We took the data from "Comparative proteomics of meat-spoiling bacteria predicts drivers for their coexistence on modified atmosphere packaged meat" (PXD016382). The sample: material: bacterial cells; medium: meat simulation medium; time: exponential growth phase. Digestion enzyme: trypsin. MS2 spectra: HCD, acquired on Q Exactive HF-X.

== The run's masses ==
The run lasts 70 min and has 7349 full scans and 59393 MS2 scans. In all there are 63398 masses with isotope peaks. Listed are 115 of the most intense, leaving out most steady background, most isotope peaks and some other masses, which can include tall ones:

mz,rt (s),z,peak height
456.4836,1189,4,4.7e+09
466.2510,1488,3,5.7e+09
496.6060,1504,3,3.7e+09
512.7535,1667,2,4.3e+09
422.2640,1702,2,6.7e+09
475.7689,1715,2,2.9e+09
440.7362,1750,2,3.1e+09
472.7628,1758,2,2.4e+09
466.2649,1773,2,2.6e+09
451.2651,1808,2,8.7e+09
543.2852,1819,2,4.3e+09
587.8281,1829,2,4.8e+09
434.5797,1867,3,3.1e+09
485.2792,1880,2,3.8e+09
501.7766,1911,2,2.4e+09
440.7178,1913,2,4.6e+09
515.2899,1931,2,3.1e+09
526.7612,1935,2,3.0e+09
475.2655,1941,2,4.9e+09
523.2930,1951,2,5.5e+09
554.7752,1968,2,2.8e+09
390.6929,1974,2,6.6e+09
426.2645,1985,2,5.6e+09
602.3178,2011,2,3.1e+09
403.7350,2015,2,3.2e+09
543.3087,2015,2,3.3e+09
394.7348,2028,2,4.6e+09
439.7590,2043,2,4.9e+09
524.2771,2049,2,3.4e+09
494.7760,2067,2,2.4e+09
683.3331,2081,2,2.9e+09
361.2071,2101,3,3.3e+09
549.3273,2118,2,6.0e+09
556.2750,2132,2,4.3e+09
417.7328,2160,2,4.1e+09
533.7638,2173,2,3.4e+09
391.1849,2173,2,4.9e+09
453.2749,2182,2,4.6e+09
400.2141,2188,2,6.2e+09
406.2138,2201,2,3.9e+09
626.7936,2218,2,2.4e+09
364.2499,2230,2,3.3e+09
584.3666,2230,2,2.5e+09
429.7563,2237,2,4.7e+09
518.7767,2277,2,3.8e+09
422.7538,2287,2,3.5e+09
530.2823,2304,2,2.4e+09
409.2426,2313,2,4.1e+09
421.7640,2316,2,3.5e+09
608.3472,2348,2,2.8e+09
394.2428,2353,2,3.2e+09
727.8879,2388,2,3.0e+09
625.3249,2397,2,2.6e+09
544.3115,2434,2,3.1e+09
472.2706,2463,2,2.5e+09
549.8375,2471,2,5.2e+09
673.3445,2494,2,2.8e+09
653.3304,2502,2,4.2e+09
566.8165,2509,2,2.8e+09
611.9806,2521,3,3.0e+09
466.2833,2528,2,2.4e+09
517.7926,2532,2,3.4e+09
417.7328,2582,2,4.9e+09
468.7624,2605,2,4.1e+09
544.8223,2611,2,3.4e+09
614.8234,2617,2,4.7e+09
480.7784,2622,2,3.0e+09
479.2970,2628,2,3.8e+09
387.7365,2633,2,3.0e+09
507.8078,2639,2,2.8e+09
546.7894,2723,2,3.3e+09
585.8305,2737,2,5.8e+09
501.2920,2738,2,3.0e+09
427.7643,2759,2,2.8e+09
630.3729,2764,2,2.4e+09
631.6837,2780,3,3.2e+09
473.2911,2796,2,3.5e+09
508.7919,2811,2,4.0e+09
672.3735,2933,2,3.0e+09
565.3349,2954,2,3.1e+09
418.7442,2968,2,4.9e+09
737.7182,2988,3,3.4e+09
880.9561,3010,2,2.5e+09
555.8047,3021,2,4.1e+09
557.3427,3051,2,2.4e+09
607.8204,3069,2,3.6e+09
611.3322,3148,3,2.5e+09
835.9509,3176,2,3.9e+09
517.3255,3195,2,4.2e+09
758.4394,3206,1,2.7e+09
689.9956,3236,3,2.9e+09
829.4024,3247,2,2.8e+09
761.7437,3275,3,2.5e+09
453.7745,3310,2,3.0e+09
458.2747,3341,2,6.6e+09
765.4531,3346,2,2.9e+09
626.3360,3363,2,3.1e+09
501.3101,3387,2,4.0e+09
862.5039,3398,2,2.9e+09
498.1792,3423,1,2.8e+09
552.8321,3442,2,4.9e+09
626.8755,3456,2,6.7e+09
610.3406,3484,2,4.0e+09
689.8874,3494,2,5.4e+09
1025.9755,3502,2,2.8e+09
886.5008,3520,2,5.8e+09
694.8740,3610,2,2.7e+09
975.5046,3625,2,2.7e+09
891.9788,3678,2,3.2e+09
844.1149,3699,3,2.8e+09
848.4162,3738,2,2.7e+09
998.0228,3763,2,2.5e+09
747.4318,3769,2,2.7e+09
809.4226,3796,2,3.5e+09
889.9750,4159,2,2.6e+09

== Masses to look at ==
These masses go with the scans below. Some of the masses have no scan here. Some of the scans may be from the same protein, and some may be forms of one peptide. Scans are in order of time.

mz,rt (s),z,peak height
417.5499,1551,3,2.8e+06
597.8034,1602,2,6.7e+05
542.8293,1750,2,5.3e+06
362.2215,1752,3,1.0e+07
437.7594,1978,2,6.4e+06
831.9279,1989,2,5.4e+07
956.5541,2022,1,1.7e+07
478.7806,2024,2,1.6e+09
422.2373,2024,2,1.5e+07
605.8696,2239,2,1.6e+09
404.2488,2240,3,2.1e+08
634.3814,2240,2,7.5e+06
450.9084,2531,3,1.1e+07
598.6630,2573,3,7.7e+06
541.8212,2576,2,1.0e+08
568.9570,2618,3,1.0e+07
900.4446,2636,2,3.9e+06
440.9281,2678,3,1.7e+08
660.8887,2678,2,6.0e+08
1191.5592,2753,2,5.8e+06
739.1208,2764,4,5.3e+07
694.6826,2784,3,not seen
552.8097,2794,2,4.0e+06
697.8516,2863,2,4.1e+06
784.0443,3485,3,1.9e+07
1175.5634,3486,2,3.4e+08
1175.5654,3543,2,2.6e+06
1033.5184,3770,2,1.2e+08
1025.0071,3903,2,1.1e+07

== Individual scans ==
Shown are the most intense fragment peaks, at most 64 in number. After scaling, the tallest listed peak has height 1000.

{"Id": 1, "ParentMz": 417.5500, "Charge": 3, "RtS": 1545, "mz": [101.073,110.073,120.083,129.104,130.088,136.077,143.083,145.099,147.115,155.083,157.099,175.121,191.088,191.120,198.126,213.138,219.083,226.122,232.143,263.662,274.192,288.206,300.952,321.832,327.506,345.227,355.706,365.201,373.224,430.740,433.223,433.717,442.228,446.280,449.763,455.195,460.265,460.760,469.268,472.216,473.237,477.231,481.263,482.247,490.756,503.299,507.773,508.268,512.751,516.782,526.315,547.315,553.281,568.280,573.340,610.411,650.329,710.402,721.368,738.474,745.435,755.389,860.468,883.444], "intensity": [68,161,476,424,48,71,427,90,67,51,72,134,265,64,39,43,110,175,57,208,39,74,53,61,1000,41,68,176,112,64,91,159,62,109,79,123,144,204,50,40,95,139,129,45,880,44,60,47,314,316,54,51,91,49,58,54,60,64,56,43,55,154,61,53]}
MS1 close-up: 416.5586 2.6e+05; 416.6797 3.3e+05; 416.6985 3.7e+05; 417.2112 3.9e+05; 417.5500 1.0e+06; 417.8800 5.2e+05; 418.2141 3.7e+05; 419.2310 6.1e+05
Interpretation: SMATDNK(+57.02)TLGR
Confidence: 0.70
Protein: Chaperone protein DnaK (dnaK, A0A9Q3XUY8), if the peptide is right
Explained peaks: 175.121 y1; 191.088 a2; 219.083 b2; 232.143 y2; 345.227 y3; 373.224 y6^2; 430.740 y7^2; 446.280 y4; 481.263 y8^2; 507.773 y9-H2O^2; 508.268 y9-NH3^2; 516.782 y9^2; 745.435 y6; 860.468 y7

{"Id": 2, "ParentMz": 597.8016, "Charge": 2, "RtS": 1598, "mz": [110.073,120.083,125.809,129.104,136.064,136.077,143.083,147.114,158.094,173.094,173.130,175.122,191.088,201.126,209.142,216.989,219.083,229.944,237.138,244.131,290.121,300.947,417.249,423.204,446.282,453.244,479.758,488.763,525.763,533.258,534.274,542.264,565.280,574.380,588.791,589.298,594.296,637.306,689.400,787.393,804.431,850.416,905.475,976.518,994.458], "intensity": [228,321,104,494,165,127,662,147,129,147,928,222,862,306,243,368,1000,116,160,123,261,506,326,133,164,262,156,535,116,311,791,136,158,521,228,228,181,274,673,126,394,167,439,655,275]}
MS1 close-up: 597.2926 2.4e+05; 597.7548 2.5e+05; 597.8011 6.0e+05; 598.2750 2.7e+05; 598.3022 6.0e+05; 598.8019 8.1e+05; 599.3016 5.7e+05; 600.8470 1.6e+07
Interpretation: SMATDN(+0.98)KTLGR
Confidence: 0.99
Protein: Chaperone protein DnaK (dnaK, A0A9Q3XUY8)
Explained peaks: 158.094 y1-NH3; 175.122 y1; 191.088 a2; 219.083 b2; 290.121 b3; 446.282 y4; 453.244 y8^2; 479.758 y9-H2O^2; 488.763 y9^2; 574.380 y5; 588.791 prec-H2O^2; 589.298 prec-H2O^2 13C; 689.400 y6; 804.431 y7; 905.475 y8; 976.518 y9

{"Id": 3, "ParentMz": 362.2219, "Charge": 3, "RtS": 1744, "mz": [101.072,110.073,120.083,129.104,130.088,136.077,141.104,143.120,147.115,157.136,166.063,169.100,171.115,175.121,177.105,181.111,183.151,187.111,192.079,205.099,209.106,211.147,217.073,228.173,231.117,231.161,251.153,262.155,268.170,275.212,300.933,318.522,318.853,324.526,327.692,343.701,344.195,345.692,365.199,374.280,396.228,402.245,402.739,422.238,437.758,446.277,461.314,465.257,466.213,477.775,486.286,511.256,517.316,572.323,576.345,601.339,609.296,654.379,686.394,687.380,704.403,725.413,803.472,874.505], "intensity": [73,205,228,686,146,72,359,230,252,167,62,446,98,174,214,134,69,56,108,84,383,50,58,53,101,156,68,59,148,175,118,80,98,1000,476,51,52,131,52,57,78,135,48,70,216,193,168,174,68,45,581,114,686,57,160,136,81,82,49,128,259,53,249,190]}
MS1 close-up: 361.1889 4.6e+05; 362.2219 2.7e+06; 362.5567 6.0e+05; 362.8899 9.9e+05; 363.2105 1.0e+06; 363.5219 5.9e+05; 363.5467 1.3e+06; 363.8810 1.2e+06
Interpretation: IPAVQDSVKK
Confidence: 0.99
Protein: Chaperone protein DnaK (dnaK, A0A9Q3XUY8)
Explained peaks: 101.072 imm Q; 129.104 y1-H2O; 130.088 y1-NH3; 147.115 y1; 183.151 a2; 211.147 b2; 231.161 y4^2; 268.170 internal-PAV; 275.212 y2; 324.526 y9^3; 343.701 y6-H2O^2; 344.195 y6-NH3^2; 374.280 y3; 396.228 internal-PAVQ; 437.758 y8^2; 461.314 y4; 477.775 y9-NH3^2; 486.286 y9^2; 511.256 internal-PAVQD; 576.345 y5; 686.394 y6-H2O; 687.380 y6-NH3; 704.403 y6; 803.472 y7; 874.505 y8

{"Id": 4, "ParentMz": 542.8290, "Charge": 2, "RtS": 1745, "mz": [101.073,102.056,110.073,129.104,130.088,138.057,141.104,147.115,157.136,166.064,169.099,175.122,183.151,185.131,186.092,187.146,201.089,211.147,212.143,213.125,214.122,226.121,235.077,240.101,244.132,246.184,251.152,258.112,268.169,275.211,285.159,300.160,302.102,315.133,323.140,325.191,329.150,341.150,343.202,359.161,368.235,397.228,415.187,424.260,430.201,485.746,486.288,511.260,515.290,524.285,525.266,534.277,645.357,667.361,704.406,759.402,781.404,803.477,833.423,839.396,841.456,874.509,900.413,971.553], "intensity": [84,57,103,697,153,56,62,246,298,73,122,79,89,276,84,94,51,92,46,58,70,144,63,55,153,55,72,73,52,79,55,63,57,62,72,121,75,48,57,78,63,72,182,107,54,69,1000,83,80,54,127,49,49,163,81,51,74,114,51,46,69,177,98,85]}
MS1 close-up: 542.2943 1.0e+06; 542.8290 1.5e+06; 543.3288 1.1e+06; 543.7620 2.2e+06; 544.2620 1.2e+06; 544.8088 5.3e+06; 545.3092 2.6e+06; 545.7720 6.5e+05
The same neutral mass as scan 3, in a different charge state and at about the same time. The peaks in common include scan 3's b2, y1, y2, y6, y7, y8 and y9^2.
Interpretation: IPAVQDSVKK
Confidence: 0.99
Protein: Chaperone protein DnaK (dnaK, A0A9Q3XUY8)
Explained peaks: 101.073 imm Q; 129.104 y1-H2O; 130.088 y1-NH3; 147.115 y1; 183.151 a2; 211.147 b2; 268.169 internal-PAV; 275.211 y2; 430.201 internal-VQDS; 486.288 y9^2; 511.260 internal-PAVQD; 704.406 y6; 803.477 y7; 874.509 y8; 971.553 y9

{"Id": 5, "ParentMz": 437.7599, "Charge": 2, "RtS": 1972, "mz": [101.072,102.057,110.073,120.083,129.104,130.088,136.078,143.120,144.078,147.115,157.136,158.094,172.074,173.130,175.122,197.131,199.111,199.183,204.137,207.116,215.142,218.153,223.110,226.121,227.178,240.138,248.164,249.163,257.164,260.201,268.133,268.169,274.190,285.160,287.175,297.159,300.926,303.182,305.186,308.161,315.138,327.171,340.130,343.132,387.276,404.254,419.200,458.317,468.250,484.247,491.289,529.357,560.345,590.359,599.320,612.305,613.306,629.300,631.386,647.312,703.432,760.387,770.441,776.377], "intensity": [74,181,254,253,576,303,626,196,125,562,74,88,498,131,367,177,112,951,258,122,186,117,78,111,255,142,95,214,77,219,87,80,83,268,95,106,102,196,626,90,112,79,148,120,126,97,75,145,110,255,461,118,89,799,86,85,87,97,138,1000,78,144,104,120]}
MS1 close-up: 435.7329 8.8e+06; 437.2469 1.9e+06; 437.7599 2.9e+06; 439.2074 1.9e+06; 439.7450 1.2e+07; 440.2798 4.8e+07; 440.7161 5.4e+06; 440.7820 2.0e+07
Interpretation: NGIVSVSAK
Confidence: 0.99
Protein: Chaperone protein DnaK (dnaK, A0A9Q3XUY8)
Explained peaks: 129.104 y1-H2O; 130.088 y1-NH3; 144.078 a2; 147.115 y1; 172.074 b2; 218.153 y2; 257.164 a3; 268.133 b3-NH3; 285.160 b3; 287.175 y3-H2O; 305.186 y3; 404.254 y4; 491.289 y5; 590.359 y6

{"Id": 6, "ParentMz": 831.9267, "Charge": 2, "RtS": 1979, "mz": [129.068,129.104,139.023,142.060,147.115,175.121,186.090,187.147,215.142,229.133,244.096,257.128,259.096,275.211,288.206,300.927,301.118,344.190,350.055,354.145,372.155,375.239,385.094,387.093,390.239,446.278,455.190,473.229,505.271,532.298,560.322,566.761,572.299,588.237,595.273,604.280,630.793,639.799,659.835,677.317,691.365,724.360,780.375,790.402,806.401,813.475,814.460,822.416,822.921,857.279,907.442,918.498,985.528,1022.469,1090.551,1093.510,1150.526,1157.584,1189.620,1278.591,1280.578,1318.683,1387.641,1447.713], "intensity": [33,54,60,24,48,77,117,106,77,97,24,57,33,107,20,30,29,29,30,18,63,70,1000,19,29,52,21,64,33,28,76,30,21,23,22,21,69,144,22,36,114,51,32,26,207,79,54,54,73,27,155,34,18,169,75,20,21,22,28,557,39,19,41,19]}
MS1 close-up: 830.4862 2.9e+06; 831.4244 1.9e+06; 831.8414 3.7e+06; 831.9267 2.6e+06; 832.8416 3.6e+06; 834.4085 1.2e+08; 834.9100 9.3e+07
Interpretation: TLEEVGDKLGDDDKK picked at isotope +1
Confidence: 0.99
Protein: Chaperone protein DnaK (dnaK, A0A9Q3XUY8)
Explained peaks: 129.104 y1-H2O; 147.115 y1; 187.147 a2; 215.142 b2; 275.211 y2; 344.190 b3; 390.239 y3; 473.229 b4; 505.271 y4; 572.299 b5; 659.835 y12^2; 677.317 y6; 724.360 y13^2; 790.402 y7; 822.416 prec-H2O^2; 822.921 prec-NH3^2; 918.498 y8; 985.528 b9; 1090.551 y10; 1157.584 b11; 1189.620 y11; 1387.641 b13; 1447.713 y13

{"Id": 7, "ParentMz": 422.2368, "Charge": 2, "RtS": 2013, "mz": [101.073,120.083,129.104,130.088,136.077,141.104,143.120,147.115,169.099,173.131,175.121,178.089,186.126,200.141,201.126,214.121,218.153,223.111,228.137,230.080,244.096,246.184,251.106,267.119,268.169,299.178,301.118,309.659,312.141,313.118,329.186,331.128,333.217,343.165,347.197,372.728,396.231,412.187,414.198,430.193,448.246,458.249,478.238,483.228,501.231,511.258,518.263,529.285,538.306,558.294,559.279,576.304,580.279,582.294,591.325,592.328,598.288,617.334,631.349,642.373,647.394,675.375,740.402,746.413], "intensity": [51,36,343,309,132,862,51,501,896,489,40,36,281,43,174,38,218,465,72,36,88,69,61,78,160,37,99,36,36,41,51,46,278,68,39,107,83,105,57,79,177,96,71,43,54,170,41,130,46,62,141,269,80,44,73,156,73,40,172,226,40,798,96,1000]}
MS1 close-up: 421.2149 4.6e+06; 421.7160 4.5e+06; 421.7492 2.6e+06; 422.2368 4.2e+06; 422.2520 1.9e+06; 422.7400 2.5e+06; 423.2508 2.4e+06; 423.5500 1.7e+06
Interpretation: PAVQDSVK
Confidence: 0.99
Protein: Chaperone protein DnaK (dnaK, A0A9Q3XUY8)
Explained peaks: 101.073 imm Q; 129.104 y1-H2O; 130.088 y1-NH3; 141.104 a2; 147.115 y1; 169.099 b2; 200.141 internal-VQ-CO; 228.137 internal-VQ; 244.096 internal-QD; 246.184 y2; 268.169 b3; 299.178 internal-AVQ; 313.118 internal-QDS-H2O; 329.186 y6-H2O^2; 331.128 internal-QDS; 333.217 y3; 343.165 internal-VQD; 396.231 b4; 448.246 y4; 511.258 b5; 558.294 y5-H2O; 559.279 y5-NH3; 576.304 y5; 580.279 b6-H2O; 598.288 b6; 675.375 y6; 746.413 y7

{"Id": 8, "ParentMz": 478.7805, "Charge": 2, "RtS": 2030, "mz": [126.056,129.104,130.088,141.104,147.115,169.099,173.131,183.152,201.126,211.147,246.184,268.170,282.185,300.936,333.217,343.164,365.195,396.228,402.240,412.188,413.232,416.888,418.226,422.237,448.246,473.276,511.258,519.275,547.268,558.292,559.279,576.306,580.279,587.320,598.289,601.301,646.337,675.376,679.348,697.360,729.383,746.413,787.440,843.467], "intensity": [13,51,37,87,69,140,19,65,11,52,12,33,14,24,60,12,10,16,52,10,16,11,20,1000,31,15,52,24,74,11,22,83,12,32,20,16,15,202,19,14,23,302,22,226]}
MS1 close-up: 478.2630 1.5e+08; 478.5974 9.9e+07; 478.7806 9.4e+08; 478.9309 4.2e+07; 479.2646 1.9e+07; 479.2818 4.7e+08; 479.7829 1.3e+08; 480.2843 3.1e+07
Relative to scan 7, the neutral mass is about 113.09 Da heavier. The two peak together, so the shorter may have broken off the longer in the ion source. Shared peaks include that scan's y1, y2, y3, y4, y5, y6 and y7. Shifted by that mass: scan 7's b2 to 282.185 (b3 here).
Interpretation: IPAVQDSVK
Confidence: 0.99
Protein: Chaperone protein DnaK (dnaK, A0A9Q3XUY8)
Explained peaks: 129.104 y1-H2O; 130.088 y1-NH3; 141.104 internal-PA-CO; 147.115 y1; 169.099 internal-PA; 183.152 a2; 211.147 b2; 246.184 y2; 268.170 internal-PAV; 282.185 b3; 333.217 y3; 343.164 internal-VQD; 365.195 y7-NH3^2; 396.228 internal-PAVQ; 413.232 y8-H2O^2; 422.237 y8^2; 448.246 y4; 511.258 internal-PAVQD; 558.292 y5-H2O; 559.279 y5-NH3; 576.306 y5; 598.289 internal-PAVQDS; 675.376 y6; 729.383 y7-NH3; 746.413 y7; 843.467 y8

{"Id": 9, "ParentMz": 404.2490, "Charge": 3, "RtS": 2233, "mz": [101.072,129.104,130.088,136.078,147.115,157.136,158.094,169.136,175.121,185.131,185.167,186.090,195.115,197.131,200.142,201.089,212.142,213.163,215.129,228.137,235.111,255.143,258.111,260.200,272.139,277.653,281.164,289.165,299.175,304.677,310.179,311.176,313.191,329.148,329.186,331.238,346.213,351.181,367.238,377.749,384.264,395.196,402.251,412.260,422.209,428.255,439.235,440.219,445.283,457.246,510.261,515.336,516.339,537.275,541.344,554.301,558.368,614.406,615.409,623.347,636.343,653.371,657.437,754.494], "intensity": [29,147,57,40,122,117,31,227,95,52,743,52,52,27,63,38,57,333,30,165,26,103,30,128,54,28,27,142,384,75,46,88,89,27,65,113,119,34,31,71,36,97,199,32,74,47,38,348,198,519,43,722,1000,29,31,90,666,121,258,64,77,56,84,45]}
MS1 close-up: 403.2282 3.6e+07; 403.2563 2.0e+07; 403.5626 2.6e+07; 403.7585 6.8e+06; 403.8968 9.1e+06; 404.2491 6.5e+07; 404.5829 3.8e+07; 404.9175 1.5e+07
Interpretation: KAEQPVLNALK
Confidence: 0.99
Protein: Chaperone protein DnaK (dnaK, A0A9Q3XUY8)
Explained peaks: 101.072 imm Q; 129.104 y1-H2O; 130.088 y1-NH3; 147.115 y1; 200.142 b2; 260.200 y2; 277.653 b5^2; 299.175 internal-LNA; 311.176 b3-H2O; 329.148 internal-AEQ; 329.186 b3; 331.238 y3; 377.749 y7^2; 412.260 internal-LNAL; 428.255 y4-NH3; 439.235 b4-H2O; 440.219 b4-NH3; 445.283 y4; 457.246 b4; 537.275 b5-NH3; 541.344 y5-NH3; 554.301 b5; 558.368 y5; 636.343 b6-NH3; 653.371 b6; 657.437 y6; 754.494 y7

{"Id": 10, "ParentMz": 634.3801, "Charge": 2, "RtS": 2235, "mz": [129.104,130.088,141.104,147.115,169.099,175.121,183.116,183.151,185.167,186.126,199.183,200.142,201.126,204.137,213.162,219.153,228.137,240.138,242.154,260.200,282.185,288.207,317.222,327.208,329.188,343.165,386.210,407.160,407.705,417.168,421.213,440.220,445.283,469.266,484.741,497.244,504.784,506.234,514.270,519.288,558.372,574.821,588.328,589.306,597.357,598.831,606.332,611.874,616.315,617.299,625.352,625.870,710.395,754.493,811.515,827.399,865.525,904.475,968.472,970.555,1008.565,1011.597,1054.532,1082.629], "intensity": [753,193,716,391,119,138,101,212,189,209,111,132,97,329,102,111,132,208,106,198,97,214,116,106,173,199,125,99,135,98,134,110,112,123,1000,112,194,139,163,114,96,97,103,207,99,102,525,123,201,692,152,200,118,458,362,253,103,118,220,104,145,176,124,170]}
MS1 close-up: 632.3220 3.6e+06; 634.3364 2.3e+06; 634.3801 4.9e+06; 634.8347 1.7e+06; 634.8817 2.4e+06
Interpretation: (+57.02)-KAEQPVLNALK
Confidence: 0.40
Lower-ranked matches: K(+57.02)AEQPVLNALK - 0.35
These differ only in where the modification sits.
Protein: Chaperone protein DnaK (dnaK, A0A9Q3XUY8), if the peptide is right
Explained peaks (top candidate): 129.104 y1-H2O; 130.088 y1-NH3; 147.115 y1; 186.126 b1; 240.138 b2-NH3; 260.200 y2; 327.208 internal-VLN; 386.210 b3; 445.283 y4; 469.266 b8^2; 497.244 b4-NH3; 504.784 b9^2; 514.270 b4; 558.372 y5; 625.870 prec-NH3^2; 710.395 b6; 754.493 y7; 865.525 y8-NH3; 1008.565 b9; 1011.597 y9; 1082.629 y10

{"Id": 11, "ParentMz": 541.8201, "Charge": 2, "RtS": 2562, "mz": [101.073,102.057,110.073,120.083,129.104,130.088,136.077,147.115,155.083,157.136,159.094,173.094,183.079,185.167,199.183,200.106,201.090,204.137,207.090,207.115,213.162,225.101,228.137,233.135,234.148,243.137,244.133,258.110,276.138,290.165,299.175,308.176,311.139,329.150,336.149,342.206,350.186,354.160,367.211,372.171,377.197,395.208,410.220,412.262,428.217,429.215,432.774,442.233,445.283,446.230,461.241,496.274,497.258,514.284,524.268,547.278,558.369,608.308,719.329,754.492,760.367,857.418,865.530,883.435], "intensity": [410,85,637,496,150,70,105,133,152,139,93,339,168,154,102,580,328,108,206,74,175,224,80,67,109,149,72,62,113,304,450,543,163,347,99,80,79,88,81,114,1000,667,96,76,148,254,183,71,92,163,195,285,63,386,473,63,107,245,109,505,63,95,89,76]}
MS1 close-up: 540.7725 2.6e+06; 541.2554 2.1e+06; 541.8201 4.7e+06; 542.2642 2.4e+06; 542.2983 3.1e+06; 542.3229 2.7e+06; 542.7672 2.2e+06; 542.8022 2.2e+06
Against scan 9, the neutral mass is about 128.10 Da lighter. Recurring here: scan 9's y1, y4, y5 and y7. Shifted by that mass: that scan's b3 to 201.090 (b2 here), b4 to 329.150 (b3 here).
Interpretation: AEQPVLNALK
Confidence: 0.99
Protein: Chaperone protein DnaK (dnaK, A0A9Q3XUY8)
Explained peaks: 101.073 imm Q; 102.057 imm E; 129.104 y1-H2O; 130.088 y1-NH3; 147.115 y1; 173.094 a2; 183.079 b2-H2O; 201.090 b2; 311.139 b3-H2O; 329.150 b3; 445.283 y4; 558.369 y5; 754.492 y7; 865.530 y8-NH3

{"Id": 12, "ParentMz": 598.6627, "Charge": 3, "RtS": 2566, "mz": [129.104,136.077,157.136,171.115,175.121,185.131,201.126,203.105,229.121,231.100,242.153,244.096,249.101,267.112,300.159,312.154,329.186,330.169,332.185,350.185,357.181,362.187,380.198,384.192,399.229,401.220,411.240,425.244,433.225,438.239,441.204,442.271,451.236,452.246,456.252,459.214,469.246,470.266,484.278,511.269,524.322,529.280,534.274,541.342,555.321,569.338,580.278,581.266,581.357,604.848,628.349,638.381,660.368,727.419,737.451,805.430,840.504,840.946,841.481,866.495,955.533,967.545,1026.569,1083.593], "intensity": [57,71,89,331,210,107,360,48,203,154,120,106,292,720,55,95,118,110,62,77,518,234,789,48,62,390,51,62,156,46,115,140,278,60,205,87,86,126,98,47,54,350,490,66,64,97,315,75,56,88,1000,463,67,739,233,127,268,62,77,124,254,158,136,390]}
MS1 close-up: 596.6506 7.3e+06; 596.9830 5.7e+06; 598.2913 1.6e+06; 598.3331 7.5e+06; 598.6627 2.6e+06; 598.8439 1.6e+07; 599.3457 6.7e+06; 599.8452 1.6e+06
Interpretation: IASGEQGPLHLQTSLSR
Confidence: 0.55
Protein: Chaperone protein DnaK (dnaK, A0A9Q3XUY8), if the peptide is right
Explained peaks: 157.136 a2; 175.121 y1; 185.131 b2; 329.186 b4; 604.848 y11^2; 660.368 y12-NH3^2; 805.430 y15^2; 840.946 y16^2

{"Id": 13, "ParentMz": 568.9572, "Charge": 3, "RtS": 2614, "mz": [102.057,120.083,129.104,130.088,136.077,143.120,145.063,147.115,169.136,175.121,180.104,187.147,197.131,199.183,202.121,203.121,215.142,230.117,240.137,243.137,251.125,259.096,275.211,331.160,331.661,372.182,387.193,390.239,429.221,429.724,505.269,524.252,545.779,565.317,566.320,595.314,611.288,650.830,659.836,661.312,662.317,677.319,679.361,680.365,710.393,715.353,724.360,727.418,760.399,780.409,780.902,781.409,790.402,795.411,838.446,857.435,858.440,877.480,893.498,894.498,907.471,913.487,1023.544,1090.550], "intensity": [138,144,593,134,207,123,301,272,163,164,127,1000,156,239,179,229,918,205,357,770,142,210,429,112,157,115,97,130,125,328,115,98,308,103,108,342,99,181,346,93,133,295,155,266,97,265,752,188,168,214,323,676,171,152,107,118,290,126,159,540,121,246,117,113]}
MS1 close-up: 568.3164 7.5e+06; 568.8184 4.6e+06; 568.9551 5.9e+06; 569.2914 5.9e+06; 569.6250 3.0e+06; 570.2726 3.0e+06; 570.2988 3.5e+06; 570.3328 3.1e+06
Interpretation: (+43.01)-TLEEVGDKLGDDDKK
Confidence: 0.90
Protein: Chaperone protein DnaK (dnaK, A0A9Q3XUY8)
Explained peaks: 102.057 imm E; 129.104 y1-H2O; 130.088 y1-NH3; 145.063 b1; 147.115 y1; 240.137 b2-H2O; 275.211 y2; 372.182 internal-LEE; 387.193 b3; 390.239 y3; 505.269 y4; 545.779 y10^2; 595.314 y11^2; 650.830 y12-H2O^2; 659.836 y12^2; 677.319 y6; 715.353 y13-H2O^2; 724.360 y13^2; 780.902 y14^2; 790.402 y7; 1090.550 y10

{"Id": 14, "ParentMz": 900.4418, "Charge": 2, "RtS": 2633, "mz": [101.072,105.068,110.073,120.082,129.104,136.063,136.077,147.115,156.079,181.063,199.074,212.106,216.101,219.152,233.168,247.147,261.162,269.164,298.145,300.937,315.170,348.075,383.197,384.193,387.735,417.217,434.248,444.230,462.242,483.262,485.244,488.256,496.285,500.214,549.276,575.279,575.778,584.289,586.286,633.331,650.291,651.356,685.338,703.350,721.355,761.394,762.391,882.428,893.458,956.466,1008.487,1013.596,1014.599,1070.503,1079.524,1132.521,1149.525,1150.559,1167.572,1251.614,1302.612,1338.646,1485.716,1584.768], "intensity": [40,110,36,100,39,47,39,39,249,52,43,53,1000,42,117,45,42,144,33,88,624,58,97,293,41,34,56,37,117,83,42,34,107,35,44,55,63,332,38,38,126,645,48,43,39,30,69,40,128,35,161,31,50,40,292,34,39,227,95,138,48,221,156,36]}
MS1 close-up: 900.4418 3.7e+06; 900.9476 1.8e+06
Interpretation: SQVFSTAADNQPAVDIH
Confidence: 0.99
Protein: Chaperone protein DnaK (dnaK, A0A9Q3XUY8)
Explained peaks: 101.072 imm Q; 110.073 imm H; 120.082 imm F; 156.079 y1; 199.074 b2-NH3; 216.101 b2; 219.152 internal-VF-CO; 247.147 internal-VF; 269.164 y2; 298.145 b3-NH3; 315.170 b3; 383.197 internal-PAVD; 384.193 y3; 434.248 a4; 444.230 b4-H2O; 462.242 b4; 483.262 y4; 496.285 internal-PAVDI; 549.276 b5; 651.356 y6; 703.350 b7-H2O; 721.355 b7; 762.391 y7-NH3; 893.458 y8; 1008.487 y9; 1079.524 y10; 1149.525 b11; 1150.559 y11; 1251.614 y12; 1338.646 y13; 1485.716 y14

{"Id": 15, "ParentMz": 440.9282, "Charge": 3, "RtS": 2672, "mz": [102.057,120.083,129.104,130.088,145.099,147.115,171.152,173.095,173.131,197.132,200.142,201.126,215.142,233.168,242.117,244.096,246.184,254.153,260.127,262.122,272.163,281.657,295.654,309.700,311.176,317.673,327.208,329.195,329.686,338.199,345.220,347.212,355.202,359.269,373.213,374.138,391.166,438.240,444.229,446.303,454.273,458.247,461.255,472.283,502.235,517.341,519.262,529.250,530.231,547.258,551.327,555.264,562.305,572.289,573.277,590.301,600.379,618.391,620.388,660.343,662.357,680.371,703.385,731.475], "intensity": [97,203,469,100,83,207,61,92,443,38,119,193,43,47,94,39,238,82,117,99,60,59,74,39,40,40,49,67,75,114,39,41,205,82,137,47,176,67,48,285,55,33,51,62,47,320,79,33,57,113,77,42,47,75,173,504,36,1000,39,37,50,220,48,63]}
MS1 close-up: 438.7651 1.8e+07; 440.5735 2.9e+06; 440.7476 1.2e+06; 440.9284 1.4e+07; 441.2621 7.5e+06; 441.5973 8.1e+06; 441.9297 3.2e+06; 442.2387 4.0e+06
Interpretation: AKFNEITASLVK
Confidence: 0.99
Protein: Chaperone protein DnaK (dnaK, A0A9Q3XUY8)
Explained peaks: 102.057 imm E; 120.083 imm F; 129.104 y1-H2O; 130.088 y1-NH3; 145.099 internal-TA-CO; 147.115 y1; 173.095 internal-TA; 173.131 internal-SL-CO; 200.142 b2; 201.126 internal-SL; 215.142 y4-NH3^2; 242.117 internal-TAS-H2O; 244.096 internal-NE; 246.184 y2; 254.153 internal-ASL-H2O; 260.127 internal-TAS; 262.122 internal-FN; 272.163 internal-ASL; 295.654 b5^2; 309.700 y6^2; 347.212 b3; 359.269 y3; 373.213 internal-ITAS; 391.166 internal-FNE; 438.240 b8^2; 444.229 b4-NH3; 446.303 y4; 461.255 b4; 517.341 y5; 519.262 internal-KFNE; 562.305 a5; 572.289 b5-H2O; 573.277 b5-NH3; 590.301 b5; 600.379 y6-H2O; 618.391 y6; 703.385 b6; 731.475 y7

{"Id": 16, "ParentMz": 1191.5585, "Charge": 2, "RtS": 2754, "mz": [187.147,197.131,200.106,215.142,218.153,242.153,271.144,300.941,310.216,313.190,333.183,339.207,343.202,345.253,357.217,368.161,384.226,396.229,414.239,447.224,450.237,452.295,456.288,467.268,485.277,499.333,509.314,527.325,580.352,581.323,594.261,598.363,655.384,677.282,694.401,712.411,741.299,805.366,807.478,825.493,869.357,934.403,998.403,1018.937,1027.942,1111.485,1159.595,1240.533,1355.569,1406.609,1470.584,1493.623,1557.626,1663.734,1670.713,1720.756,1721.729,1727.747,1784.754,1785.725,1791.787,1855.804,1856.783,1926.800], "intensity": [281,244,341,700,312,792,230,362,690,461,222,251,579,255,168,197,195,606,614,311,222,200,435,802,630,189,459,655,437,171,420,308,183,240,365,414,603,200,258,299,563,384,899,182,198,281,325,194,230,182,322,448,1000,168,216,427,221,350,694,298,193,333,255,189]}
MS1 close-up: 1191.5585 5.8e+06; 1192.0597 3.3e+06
Interpretation: ITIQAAGGLSDDEIEQM(+15.99)M(+15.99)NDAK
Confidence: 0.99
Protein: Chaperone protein DnaK (dnaK, A0A9Q3XUY8)
Explained peaks: 187.147 a2; 197.131 b2-H2O; 200.106 internal-QA; 215.142 b2; 218.153 y2; 242.153 internal-IQ; 271.144 internal-QAA; 310.216 b3-H2O; 313.190 internal-IQA; 333.183 y3; 343.202 internal-TIQ; 384.226 internal-IQAA; 414.239 internal-TIQA; 447.224 y4; 456.288 b4; 499.333 a5; 509.314 b5-H2O; 527.325 b5; 580.352 b6-H2O; 594.261 y5; 598.363 b6; 655.384 b7; 694.401 b8-H2O; 712.411 b8; 741.299 y6; 805.366 y7-CH4SO; 807.478 b9-H2O; 825.493 b9; 869.357 y7; 934.403 y8-CH4SO; 998.403 y8; 1018.937 y19-H2O^2; 1027.942 y19^2; 1111.485 y9; 1240.533 y10; 1355.569 y11; 1470.584 y12; 1493.623 y13-CH4SO; 1557.626 y13; 1663.734 y15-CH4SO; 1670.713 y14; 1720.756 y16-CH4SO; 1727.747 y15; 1784.754 y16; 1791.787 y17-CH4SO; 1855.804 y17

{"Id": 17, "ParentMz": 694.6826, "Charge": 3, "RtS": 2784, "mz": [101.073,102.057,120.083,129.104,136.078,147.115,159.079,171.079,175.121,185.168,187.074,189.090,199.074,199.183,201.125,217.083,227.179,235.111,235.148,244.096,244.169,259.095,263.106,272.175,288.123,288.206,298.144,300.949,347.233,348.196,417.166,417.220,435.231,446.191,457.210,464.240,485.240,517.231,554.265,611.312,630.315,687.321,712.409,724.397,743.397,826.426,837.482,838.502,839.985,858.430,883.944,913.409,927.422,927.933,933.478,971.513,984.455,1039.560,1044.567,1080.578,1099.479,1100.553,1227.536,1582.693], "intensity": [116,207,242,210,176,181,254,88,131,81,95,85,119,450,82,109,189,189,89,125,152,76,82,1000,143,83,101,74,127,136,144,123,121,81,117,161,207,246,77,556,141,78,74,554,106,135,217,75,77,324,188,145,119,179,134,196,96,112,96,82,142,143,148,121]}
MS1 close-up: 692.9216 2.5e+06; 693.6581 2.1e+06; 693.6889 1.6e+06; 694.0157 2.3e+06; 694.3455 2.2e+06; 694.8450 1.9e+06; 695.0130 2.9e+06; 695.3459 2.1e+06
Interpretation: ESVDTRNEADQLIFSTEK
Confidence: 0.99
Protein: Chaperone protein DnaK (dnaK, A0A9Q3XUY8)
Explained peaks: 101.073 imm Q; 102.057 a1; 120.083 imm F; 129.104 y1-H2O; 147.115 y1; 189.090 a2; 199.074 b2-H2O; 217.083 b2; 298.144 b3-H2O; 348.196 internal-IFS; 457.210 b8-H2O^2; 464.240 y4; 611.312 y5; 724.397 y6; 826.426 y14^2; 837.482 y7; 883.944 y15^2; 913.409 b8-H2O; 933.478 y16^2; 984.455 b9-H2O; 1080.578 y9; 1099.479 b10-H2O; 1227.536 b11-H2O

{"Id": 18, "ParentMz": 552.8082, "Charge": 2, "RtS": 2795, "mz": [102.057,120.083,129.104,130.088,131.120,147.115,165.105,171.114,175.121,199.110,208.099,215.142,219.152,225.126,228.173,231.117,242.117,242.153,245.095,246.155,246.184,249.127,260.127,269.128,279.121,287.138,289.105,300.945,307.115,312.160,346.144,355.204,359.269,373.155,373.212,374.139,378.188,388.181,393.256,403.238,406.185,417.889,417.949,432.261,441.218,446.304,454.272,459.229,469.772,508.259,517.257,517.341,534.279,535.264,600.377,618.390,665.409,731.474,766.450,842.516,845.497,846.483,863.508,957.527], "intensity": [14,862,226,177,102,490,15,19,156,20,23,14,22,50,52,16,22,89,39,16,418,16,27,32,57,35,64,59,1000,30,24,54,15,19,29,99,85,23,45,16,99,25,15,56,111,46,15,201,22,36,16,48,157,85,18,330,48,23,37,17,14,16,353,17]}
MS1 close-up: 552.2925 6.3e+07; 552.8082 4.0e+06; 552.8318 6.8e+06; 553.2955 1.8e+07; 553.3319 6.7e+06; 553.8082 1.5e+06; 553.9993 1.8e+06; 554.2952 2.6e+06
Relative to scan 15, this peptide measures about 216.16 Da lighter. Recurring here: scan 15's y1, y2, y3, y4, y5, y6 and y7. Shifted by that mass: that scan's b4 to 245.095 (b2 here), b5 to 374.139 (b3 here).
Interpretation: FN(-17.03)EITASLVK
Confidence: 0.75
Protein: Chaperone protein DnaK (dnaK, A0A9Q3XUY8), if the peptide is right
Explained peaks: 102.057 imm E; 120.083 imm F; 129.104 y1-H2O; 130.088 y1-NH3; 147.115 y1; 215.142 internal-IT; 228.173 y2-H2O; 242.117 internal-TAS-H2O; 245.095 b2; 246.184 y2; 260.127 internal-TAS; 346.144 a3; 359.269 y3; 373.212 internal-ITAS; 374.139 b3; 446.304 y4; 517.341 y5; 600.377 y6-H2O; 618.390 y6; 731.474 y7; 842.516 y8-H2O

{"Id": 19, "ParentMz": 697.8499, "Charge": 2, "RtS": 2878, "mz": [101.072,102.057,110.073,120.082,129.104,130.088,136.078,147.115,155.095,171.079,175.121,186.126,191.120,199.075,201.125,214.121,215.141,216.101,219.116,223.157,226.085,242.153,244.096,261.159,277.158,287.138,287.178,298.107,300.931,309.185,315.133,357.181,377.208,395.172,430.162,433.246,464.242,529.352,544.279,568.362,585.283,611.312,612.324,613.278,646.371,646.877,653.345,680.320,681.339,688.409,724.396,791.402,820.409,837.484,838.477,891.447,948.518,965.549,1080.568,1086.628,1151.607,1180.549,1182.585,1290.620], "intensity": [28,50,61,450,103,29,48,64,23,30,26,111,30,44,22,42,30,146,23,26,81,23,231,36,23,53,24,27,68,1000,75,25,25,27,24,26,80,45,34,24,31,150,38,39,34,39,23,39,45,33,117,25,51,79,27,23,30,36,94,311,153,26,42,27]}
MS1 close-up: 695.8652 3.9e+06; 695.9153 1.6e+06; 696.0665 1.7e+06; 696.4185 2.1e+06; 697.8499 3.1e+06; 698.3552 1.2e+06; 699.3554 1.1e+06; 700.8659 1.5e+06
Compared with scan 17, this peptide measures about 687.34 Da lighter. Recurring here: scan 17's y1, y4, y5, y6, y7 and y9.
Interpretation: NEADQLIFSTEK
Confidence: 0.99
Protein: Chaperone protein DnaK (dnaK, A0A9Q3XUY8)
Explained peaks: 101.072 imm Q; 102.057 imm E; 120.082 imm F; 129.104 y1-H2O; 130.088 y1-NH3; 147.115 y1; 216.101 a2; 226.085 b2-H2O; 242.153 internal-QL; 244.096 b2; 287.138 a3; 298.107 b3-NH3; 315.133 b3; 357.181 internal-DQL; 377.208 y3; 430.162 b4; 464.242 y4; 611.312 y5; 724.396 y6; 837.484 y7; 948.518 y8-NH3; 965.549 y8; 1080.568 y9; 1151.607 y10

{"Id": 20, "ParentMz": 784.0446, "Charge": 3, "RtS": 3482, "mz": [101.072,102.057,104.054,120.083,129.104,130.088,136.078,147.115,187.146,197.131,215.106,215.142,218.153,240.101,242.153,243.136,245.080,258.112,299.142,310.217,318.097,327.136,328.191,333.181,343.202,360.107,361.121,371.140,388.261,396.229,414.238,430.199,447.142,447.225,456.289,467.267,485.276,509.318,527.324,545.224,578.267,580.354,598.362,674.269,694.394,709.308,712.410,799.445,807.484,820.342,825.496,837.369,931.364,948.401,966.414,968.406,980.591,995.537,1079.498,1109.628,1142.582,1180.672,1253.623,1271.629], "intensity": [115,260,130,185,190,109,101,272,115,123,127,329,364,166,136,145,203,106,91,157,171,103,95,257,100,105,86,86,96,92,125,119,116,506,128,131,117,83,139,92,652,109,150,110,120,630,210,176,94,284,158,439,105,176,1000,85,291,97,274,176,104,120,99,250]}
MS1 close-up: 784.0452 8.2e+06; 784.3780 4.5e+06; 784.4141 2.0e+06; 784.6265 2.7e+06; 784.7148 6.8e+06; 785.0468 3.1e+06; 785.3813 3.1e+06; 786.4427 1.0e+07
Relative to scan 16, this peptide measures about 31.99 Da lighter. The peaks in common include scan 16's b4, b5, b6, b8, b9, y2, y3 and y4. Shifted by that mass: that scan's y6 to 709.308, y7 to 837.369, y8 to 966.414, y9 to 1079.498.
Interpretation: ITIQAAGGLSDDEIEQMMNDAK
Confidence: 0.99
Protein: Chaperone protein DnaK (dnaK, A0A9Q3XUY8)
Explained peaks: 101.072 imm Q; 102.057 imm E; 104.054 imm M; 129.104 y1-H2O; 130.088 y1-NH3; 147.115 y1; 187.146 a2; 197.131 b2-H2O; 215.142 b2; 218.153 y2; 240.101 internal-EQ-H2O; 242.153 internal-IQ; 243.136 internal-EI; 245.080 internal-DE; 258.112 internal-EQ; 310.217 b3-H2O; 318.097 internal-SDD; 333.181 y3; 343.202 internal-TIQ; 360.107 internal-DDE; 361.121 internal-MND; 414.238 internal-TIQA; 430.199 y4-NH3; 447.142 internal-SDDE; 447.225 y4; 456.289 b4; 509.318 b5-H2O; 527.324 b5; 578.267 y5; 580.354 b6-H2O; 598.362 b6; 694.394 b8-H2O; 709.308 y6; 712.410 b8; 807.484 b9-H2O; 820.342 y7-NH3; 825.496 b9; 837.369 y7; 948.401 y8-H2O; 966.414 y8; 1079.498 y9; 1142.582 b12; 1253.623 b13-H2O; 1271.629 b13

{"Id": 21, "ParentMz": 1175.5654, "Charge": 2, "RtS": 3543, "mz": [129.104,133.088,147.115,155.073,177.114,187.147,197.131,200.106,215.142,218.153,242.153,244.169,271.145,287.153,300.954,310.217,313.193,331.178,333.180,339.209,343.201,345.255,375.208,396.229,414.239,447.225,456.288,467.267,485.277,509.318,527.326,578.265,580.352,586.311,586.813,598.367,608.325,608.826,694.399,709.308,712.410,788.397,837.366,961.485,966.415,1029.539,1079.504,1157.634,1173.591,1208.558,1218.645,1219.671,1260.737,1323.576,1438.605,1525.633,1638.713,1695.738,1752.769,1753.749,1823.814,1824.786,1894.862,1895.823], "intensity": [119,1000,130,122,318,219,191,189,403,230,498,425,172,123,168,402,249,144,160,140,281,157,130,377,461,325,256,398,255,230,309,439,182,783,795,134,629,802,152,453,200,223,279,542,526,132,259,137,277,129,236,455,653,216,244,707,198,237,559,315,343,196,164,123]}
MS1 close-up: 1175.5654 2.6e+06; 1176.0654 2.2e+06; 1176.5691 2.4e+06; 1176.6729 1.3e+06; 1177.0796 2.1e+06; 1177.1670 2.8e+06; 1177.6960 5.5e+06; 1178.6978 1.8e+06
The same neutral mass as scan 20, in a different charge state. The peaks in common include scan 20's y2, y3, y4, y5, y6, y7, y8 and y9.
Interpretation: ITIQAAGGLSDDEIEQMMNDAK
Confidence: 0.99
Protein: Chaperone protein DnaK (dnaK, A0A9Q3XUY8)
Explained peaks: 129.104 y1-H2O; 147.115 y1; 187.147 a2; 197.131 b2-H2O; 200.106 internal-AAG; 215.142 b2; 218.153 y2; 271.145 internal-QAA; 310.217 b3-H2O; 313.193 internal-IQA; 333.180 y3; 343.201 internal-TIQ; 414.239 internal-TIQA; 447.225 y4; 456.288 b4; 509.318 b5-H2O; 527.326 b5; 578.265 y5; 580.352 b6-H2O; 598.367 b6; 694.399 b8-H2O; 709.308 y6; 712.410 b8; 837.366 y7; 966.415 y8; 1079.504 y9; 1208.558 y10; 1323.576 y11; 1438.605 y12; 1525.633 y13; 1638.713 y14; 1695.738 y15; 1752.769 y16; 1823.814 y17; 1894.862 y18

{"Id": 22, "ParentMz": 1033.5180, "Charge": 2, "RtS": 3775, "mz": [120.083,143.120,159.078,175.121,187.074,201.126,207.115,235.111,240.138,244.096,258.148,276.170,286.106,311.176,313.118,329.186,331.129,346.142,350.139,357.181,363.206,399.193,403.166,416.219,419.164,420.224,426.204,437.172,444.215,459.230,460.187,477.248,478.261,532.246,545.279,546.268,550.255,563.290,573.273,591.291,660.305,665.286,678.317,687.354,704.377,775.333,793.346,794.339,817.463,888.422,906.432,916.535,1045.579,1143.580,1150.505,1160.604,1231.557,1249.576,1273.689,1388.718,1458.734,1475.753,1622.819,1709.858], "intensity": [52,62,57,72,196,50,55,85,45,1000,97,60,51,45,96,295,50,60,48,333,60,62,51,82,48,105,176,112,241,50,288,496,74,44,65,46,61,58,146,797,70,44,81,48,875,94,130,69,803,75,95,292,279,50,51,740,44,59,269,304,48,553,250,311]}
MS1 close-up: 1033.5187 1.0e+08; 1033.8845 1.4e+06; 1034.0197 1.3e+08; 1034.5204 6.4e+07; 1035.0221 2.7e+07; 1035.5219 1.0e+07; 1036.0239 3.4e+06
Interpretation: DAGLSFSDIDEVILNGGSTR
Confidence: 0.99
Protein: Chaperone protein DnaK (dnaK, A0A9Q3XUY8)
Explained peaks: 120.083 imm F; 159.078 a2; 175.121 y1; 187.074 b2; 201.126 internal-LS; 207.115 internal-SF-CO; 235.111 internal-SF; 240.138 internal-GLS-H2O; 244.096 b3; 258.148 internal-GLS; 276.170 y2; 329.186 a4; 350.139 internal-FSD; 357.181 b4; 363.206 y3; 416.219 a5; 420.224 y4; 426.204 b5-H2O; 437.172 internal-SFSD; 444.215 b5; 477.248 y5; 573.273 b6-H2O; 591.291 y6; 660.305 b7-H2O; 678.317 b7; 687.354 y7-NH3; 704.377 y7; 775.333 b8-H2O; 793.346 b8; 817.463 y8; 888.422 b9-H2O; 906.432 b9; 916.535 y9; 1045.579 y10; 1143.580 y11-NH3; 1150.505 b11; 1160.604 y11; 1231.557 b12-H2O; 1249.576 b12; 1273.689 y12; 1388.718 y13; 1458.734 y14-NH3; 1475.753 b14; 1622.819 y15; 1709.858 y16

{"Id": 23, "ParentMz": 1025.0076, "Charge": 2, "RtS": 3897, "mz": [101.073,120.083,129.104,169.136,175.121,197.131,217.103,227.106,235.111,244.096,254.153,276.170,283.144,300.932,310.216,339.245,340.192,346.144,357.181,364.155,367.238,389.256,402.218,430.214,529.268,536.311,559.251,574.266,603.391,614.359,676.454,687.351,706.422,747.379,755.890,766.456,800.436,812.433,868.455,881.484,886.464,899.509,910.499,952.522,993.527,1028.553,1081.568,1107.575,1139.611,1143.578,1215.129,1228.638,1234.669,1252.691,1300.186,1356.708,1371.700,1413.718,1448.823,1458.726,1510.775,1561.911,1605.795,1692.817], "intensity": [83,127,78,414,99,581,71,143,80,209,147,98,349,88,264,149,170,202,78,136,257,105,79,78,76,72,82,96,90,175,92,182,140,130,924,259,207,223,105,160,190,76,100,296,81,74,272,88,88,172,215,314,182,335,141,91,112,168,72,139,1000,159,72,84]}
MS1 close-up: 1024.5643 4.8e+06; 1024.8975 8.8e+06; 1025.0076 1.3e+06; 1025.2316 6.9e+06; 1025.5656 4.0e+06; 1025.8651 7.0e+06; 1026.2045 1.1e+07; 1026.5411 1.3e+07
Compared with scan 22, this peptide measures about 17.02 Da lighter. The peaks in common include scan 22's b3, b4, y1 and y2. Shifted by that mass: scan 22's y6 to 574.266, y7 to 687.351, y8 to 800.436, y9 to 899.509, y10 to 1028.553.
Interpretation: DAGLSFSDIDEVILN(-17.03)GGSTR
Confidence: 0.70
Protein: Chaperone protein DnaK (dnaK, A0A9Q3XUY8), if the peptide is right
Explained peaks: 120.083 imm F; 175.121 y1; 244.096 b3; 276.170 y2; 357.181 b4; 402.218 y4-H2O; 574.266 y6; 687.351 y7; 800.436 y8; 899.509 y9; 1028.553 y10; 1143.578 y11; 1371.700 y13; 1458.726 y14; 1605.795 y15; 1692.817 y16

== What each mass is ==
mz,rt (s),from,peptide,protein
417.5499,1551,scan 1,SMATDNK(+57.02)TLGR (uncertain),"dnaK, if the peptide is right"
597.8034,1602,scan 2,SMATDN(+0.98)KTLGR,dnaK
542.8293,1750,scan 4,IPAVQDSVKK,dnaK
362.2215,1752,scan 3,IPAVQDSVKK,dnaK
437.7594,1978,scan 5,NGIVSVSAK,dnaK
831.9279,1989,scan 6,TLEEVGDKLGDDDKK picked at isotope +1,dnaK
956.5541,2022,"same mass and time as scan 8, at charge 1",IPAVQDSVK,dnaK
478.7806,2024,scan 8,IPAVQDSVK,dnaK
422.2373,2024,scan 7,PAVQDSVK,dnaK
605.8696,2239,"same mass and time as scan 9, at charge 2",KAEQPVLNALK,dnaK
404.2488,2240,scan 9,KAEQPVLNALK,dnaK
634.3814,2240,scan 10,(+57.02)-KAEQPVLNALK (only a guess),"dnaK, if the peptide is right"
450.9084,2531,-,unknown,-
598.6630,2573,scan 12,IASGEQGPLHLQTSLSR (uncertain),"dnaK, if the peptide is right"
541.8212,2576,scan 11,AEQPVLNALK,dnaK
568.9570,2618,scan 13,(+43.01)-TLEEVGDKLGDDDKK,dnaK
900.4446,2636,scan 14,SQVFSTAADNQPAVDIH,dnaK
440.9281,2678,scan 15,AKFNEITASLVK,dnaK
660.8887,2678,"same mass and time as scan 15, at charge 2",AKFNEITASLVK,dnaK
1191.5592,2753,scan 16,ITIQAAGGLSDDEIEQM(+15.99)M(+15.99)NDAK,dnaK
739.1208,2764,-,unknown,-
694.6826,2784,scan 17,ESVDTRNEADQLIFSTEK,dnaK
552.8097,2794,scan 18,FN(-17.03)EITASLVK (uncertain),"dnaK, if the peptide is right"
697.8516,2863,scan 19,NEADQLIFSTEK,dnaK
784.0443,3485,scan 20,ITIQAAGGLSDDEIEQMMNDAK,dnaK
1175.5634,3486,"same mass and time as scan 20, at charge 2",ITIQAAGGLSDDEIEQMMNDAK,dnaK
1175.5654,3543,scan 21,ITIQAAGGLSDDEIEQMMNDAK,dnaK
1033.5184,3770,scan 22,DAGLSFSDIDEVILNGGSTR,dnaK
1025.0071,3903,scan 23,DAGLSFSDIDEVILN(-17.03)GGSTR (uncertain),"dnaK, if the peptide is right"

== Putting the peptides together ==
- Scans 2, 3, 4, 5, 6, 7, 8, 9, 11, 13, 14, 15, 16, 17, 19, 20, 21 and 22: 14 peptides of Chaperone protein DnaK (dnaK, A0A9Q3XUY8). These scans cover residues 274-326, 394-410, 417-427, 452-460, 470-491 and 502-534 of its 614 residues. Scans 1, 10, 12, 18 and 23 may belong here too.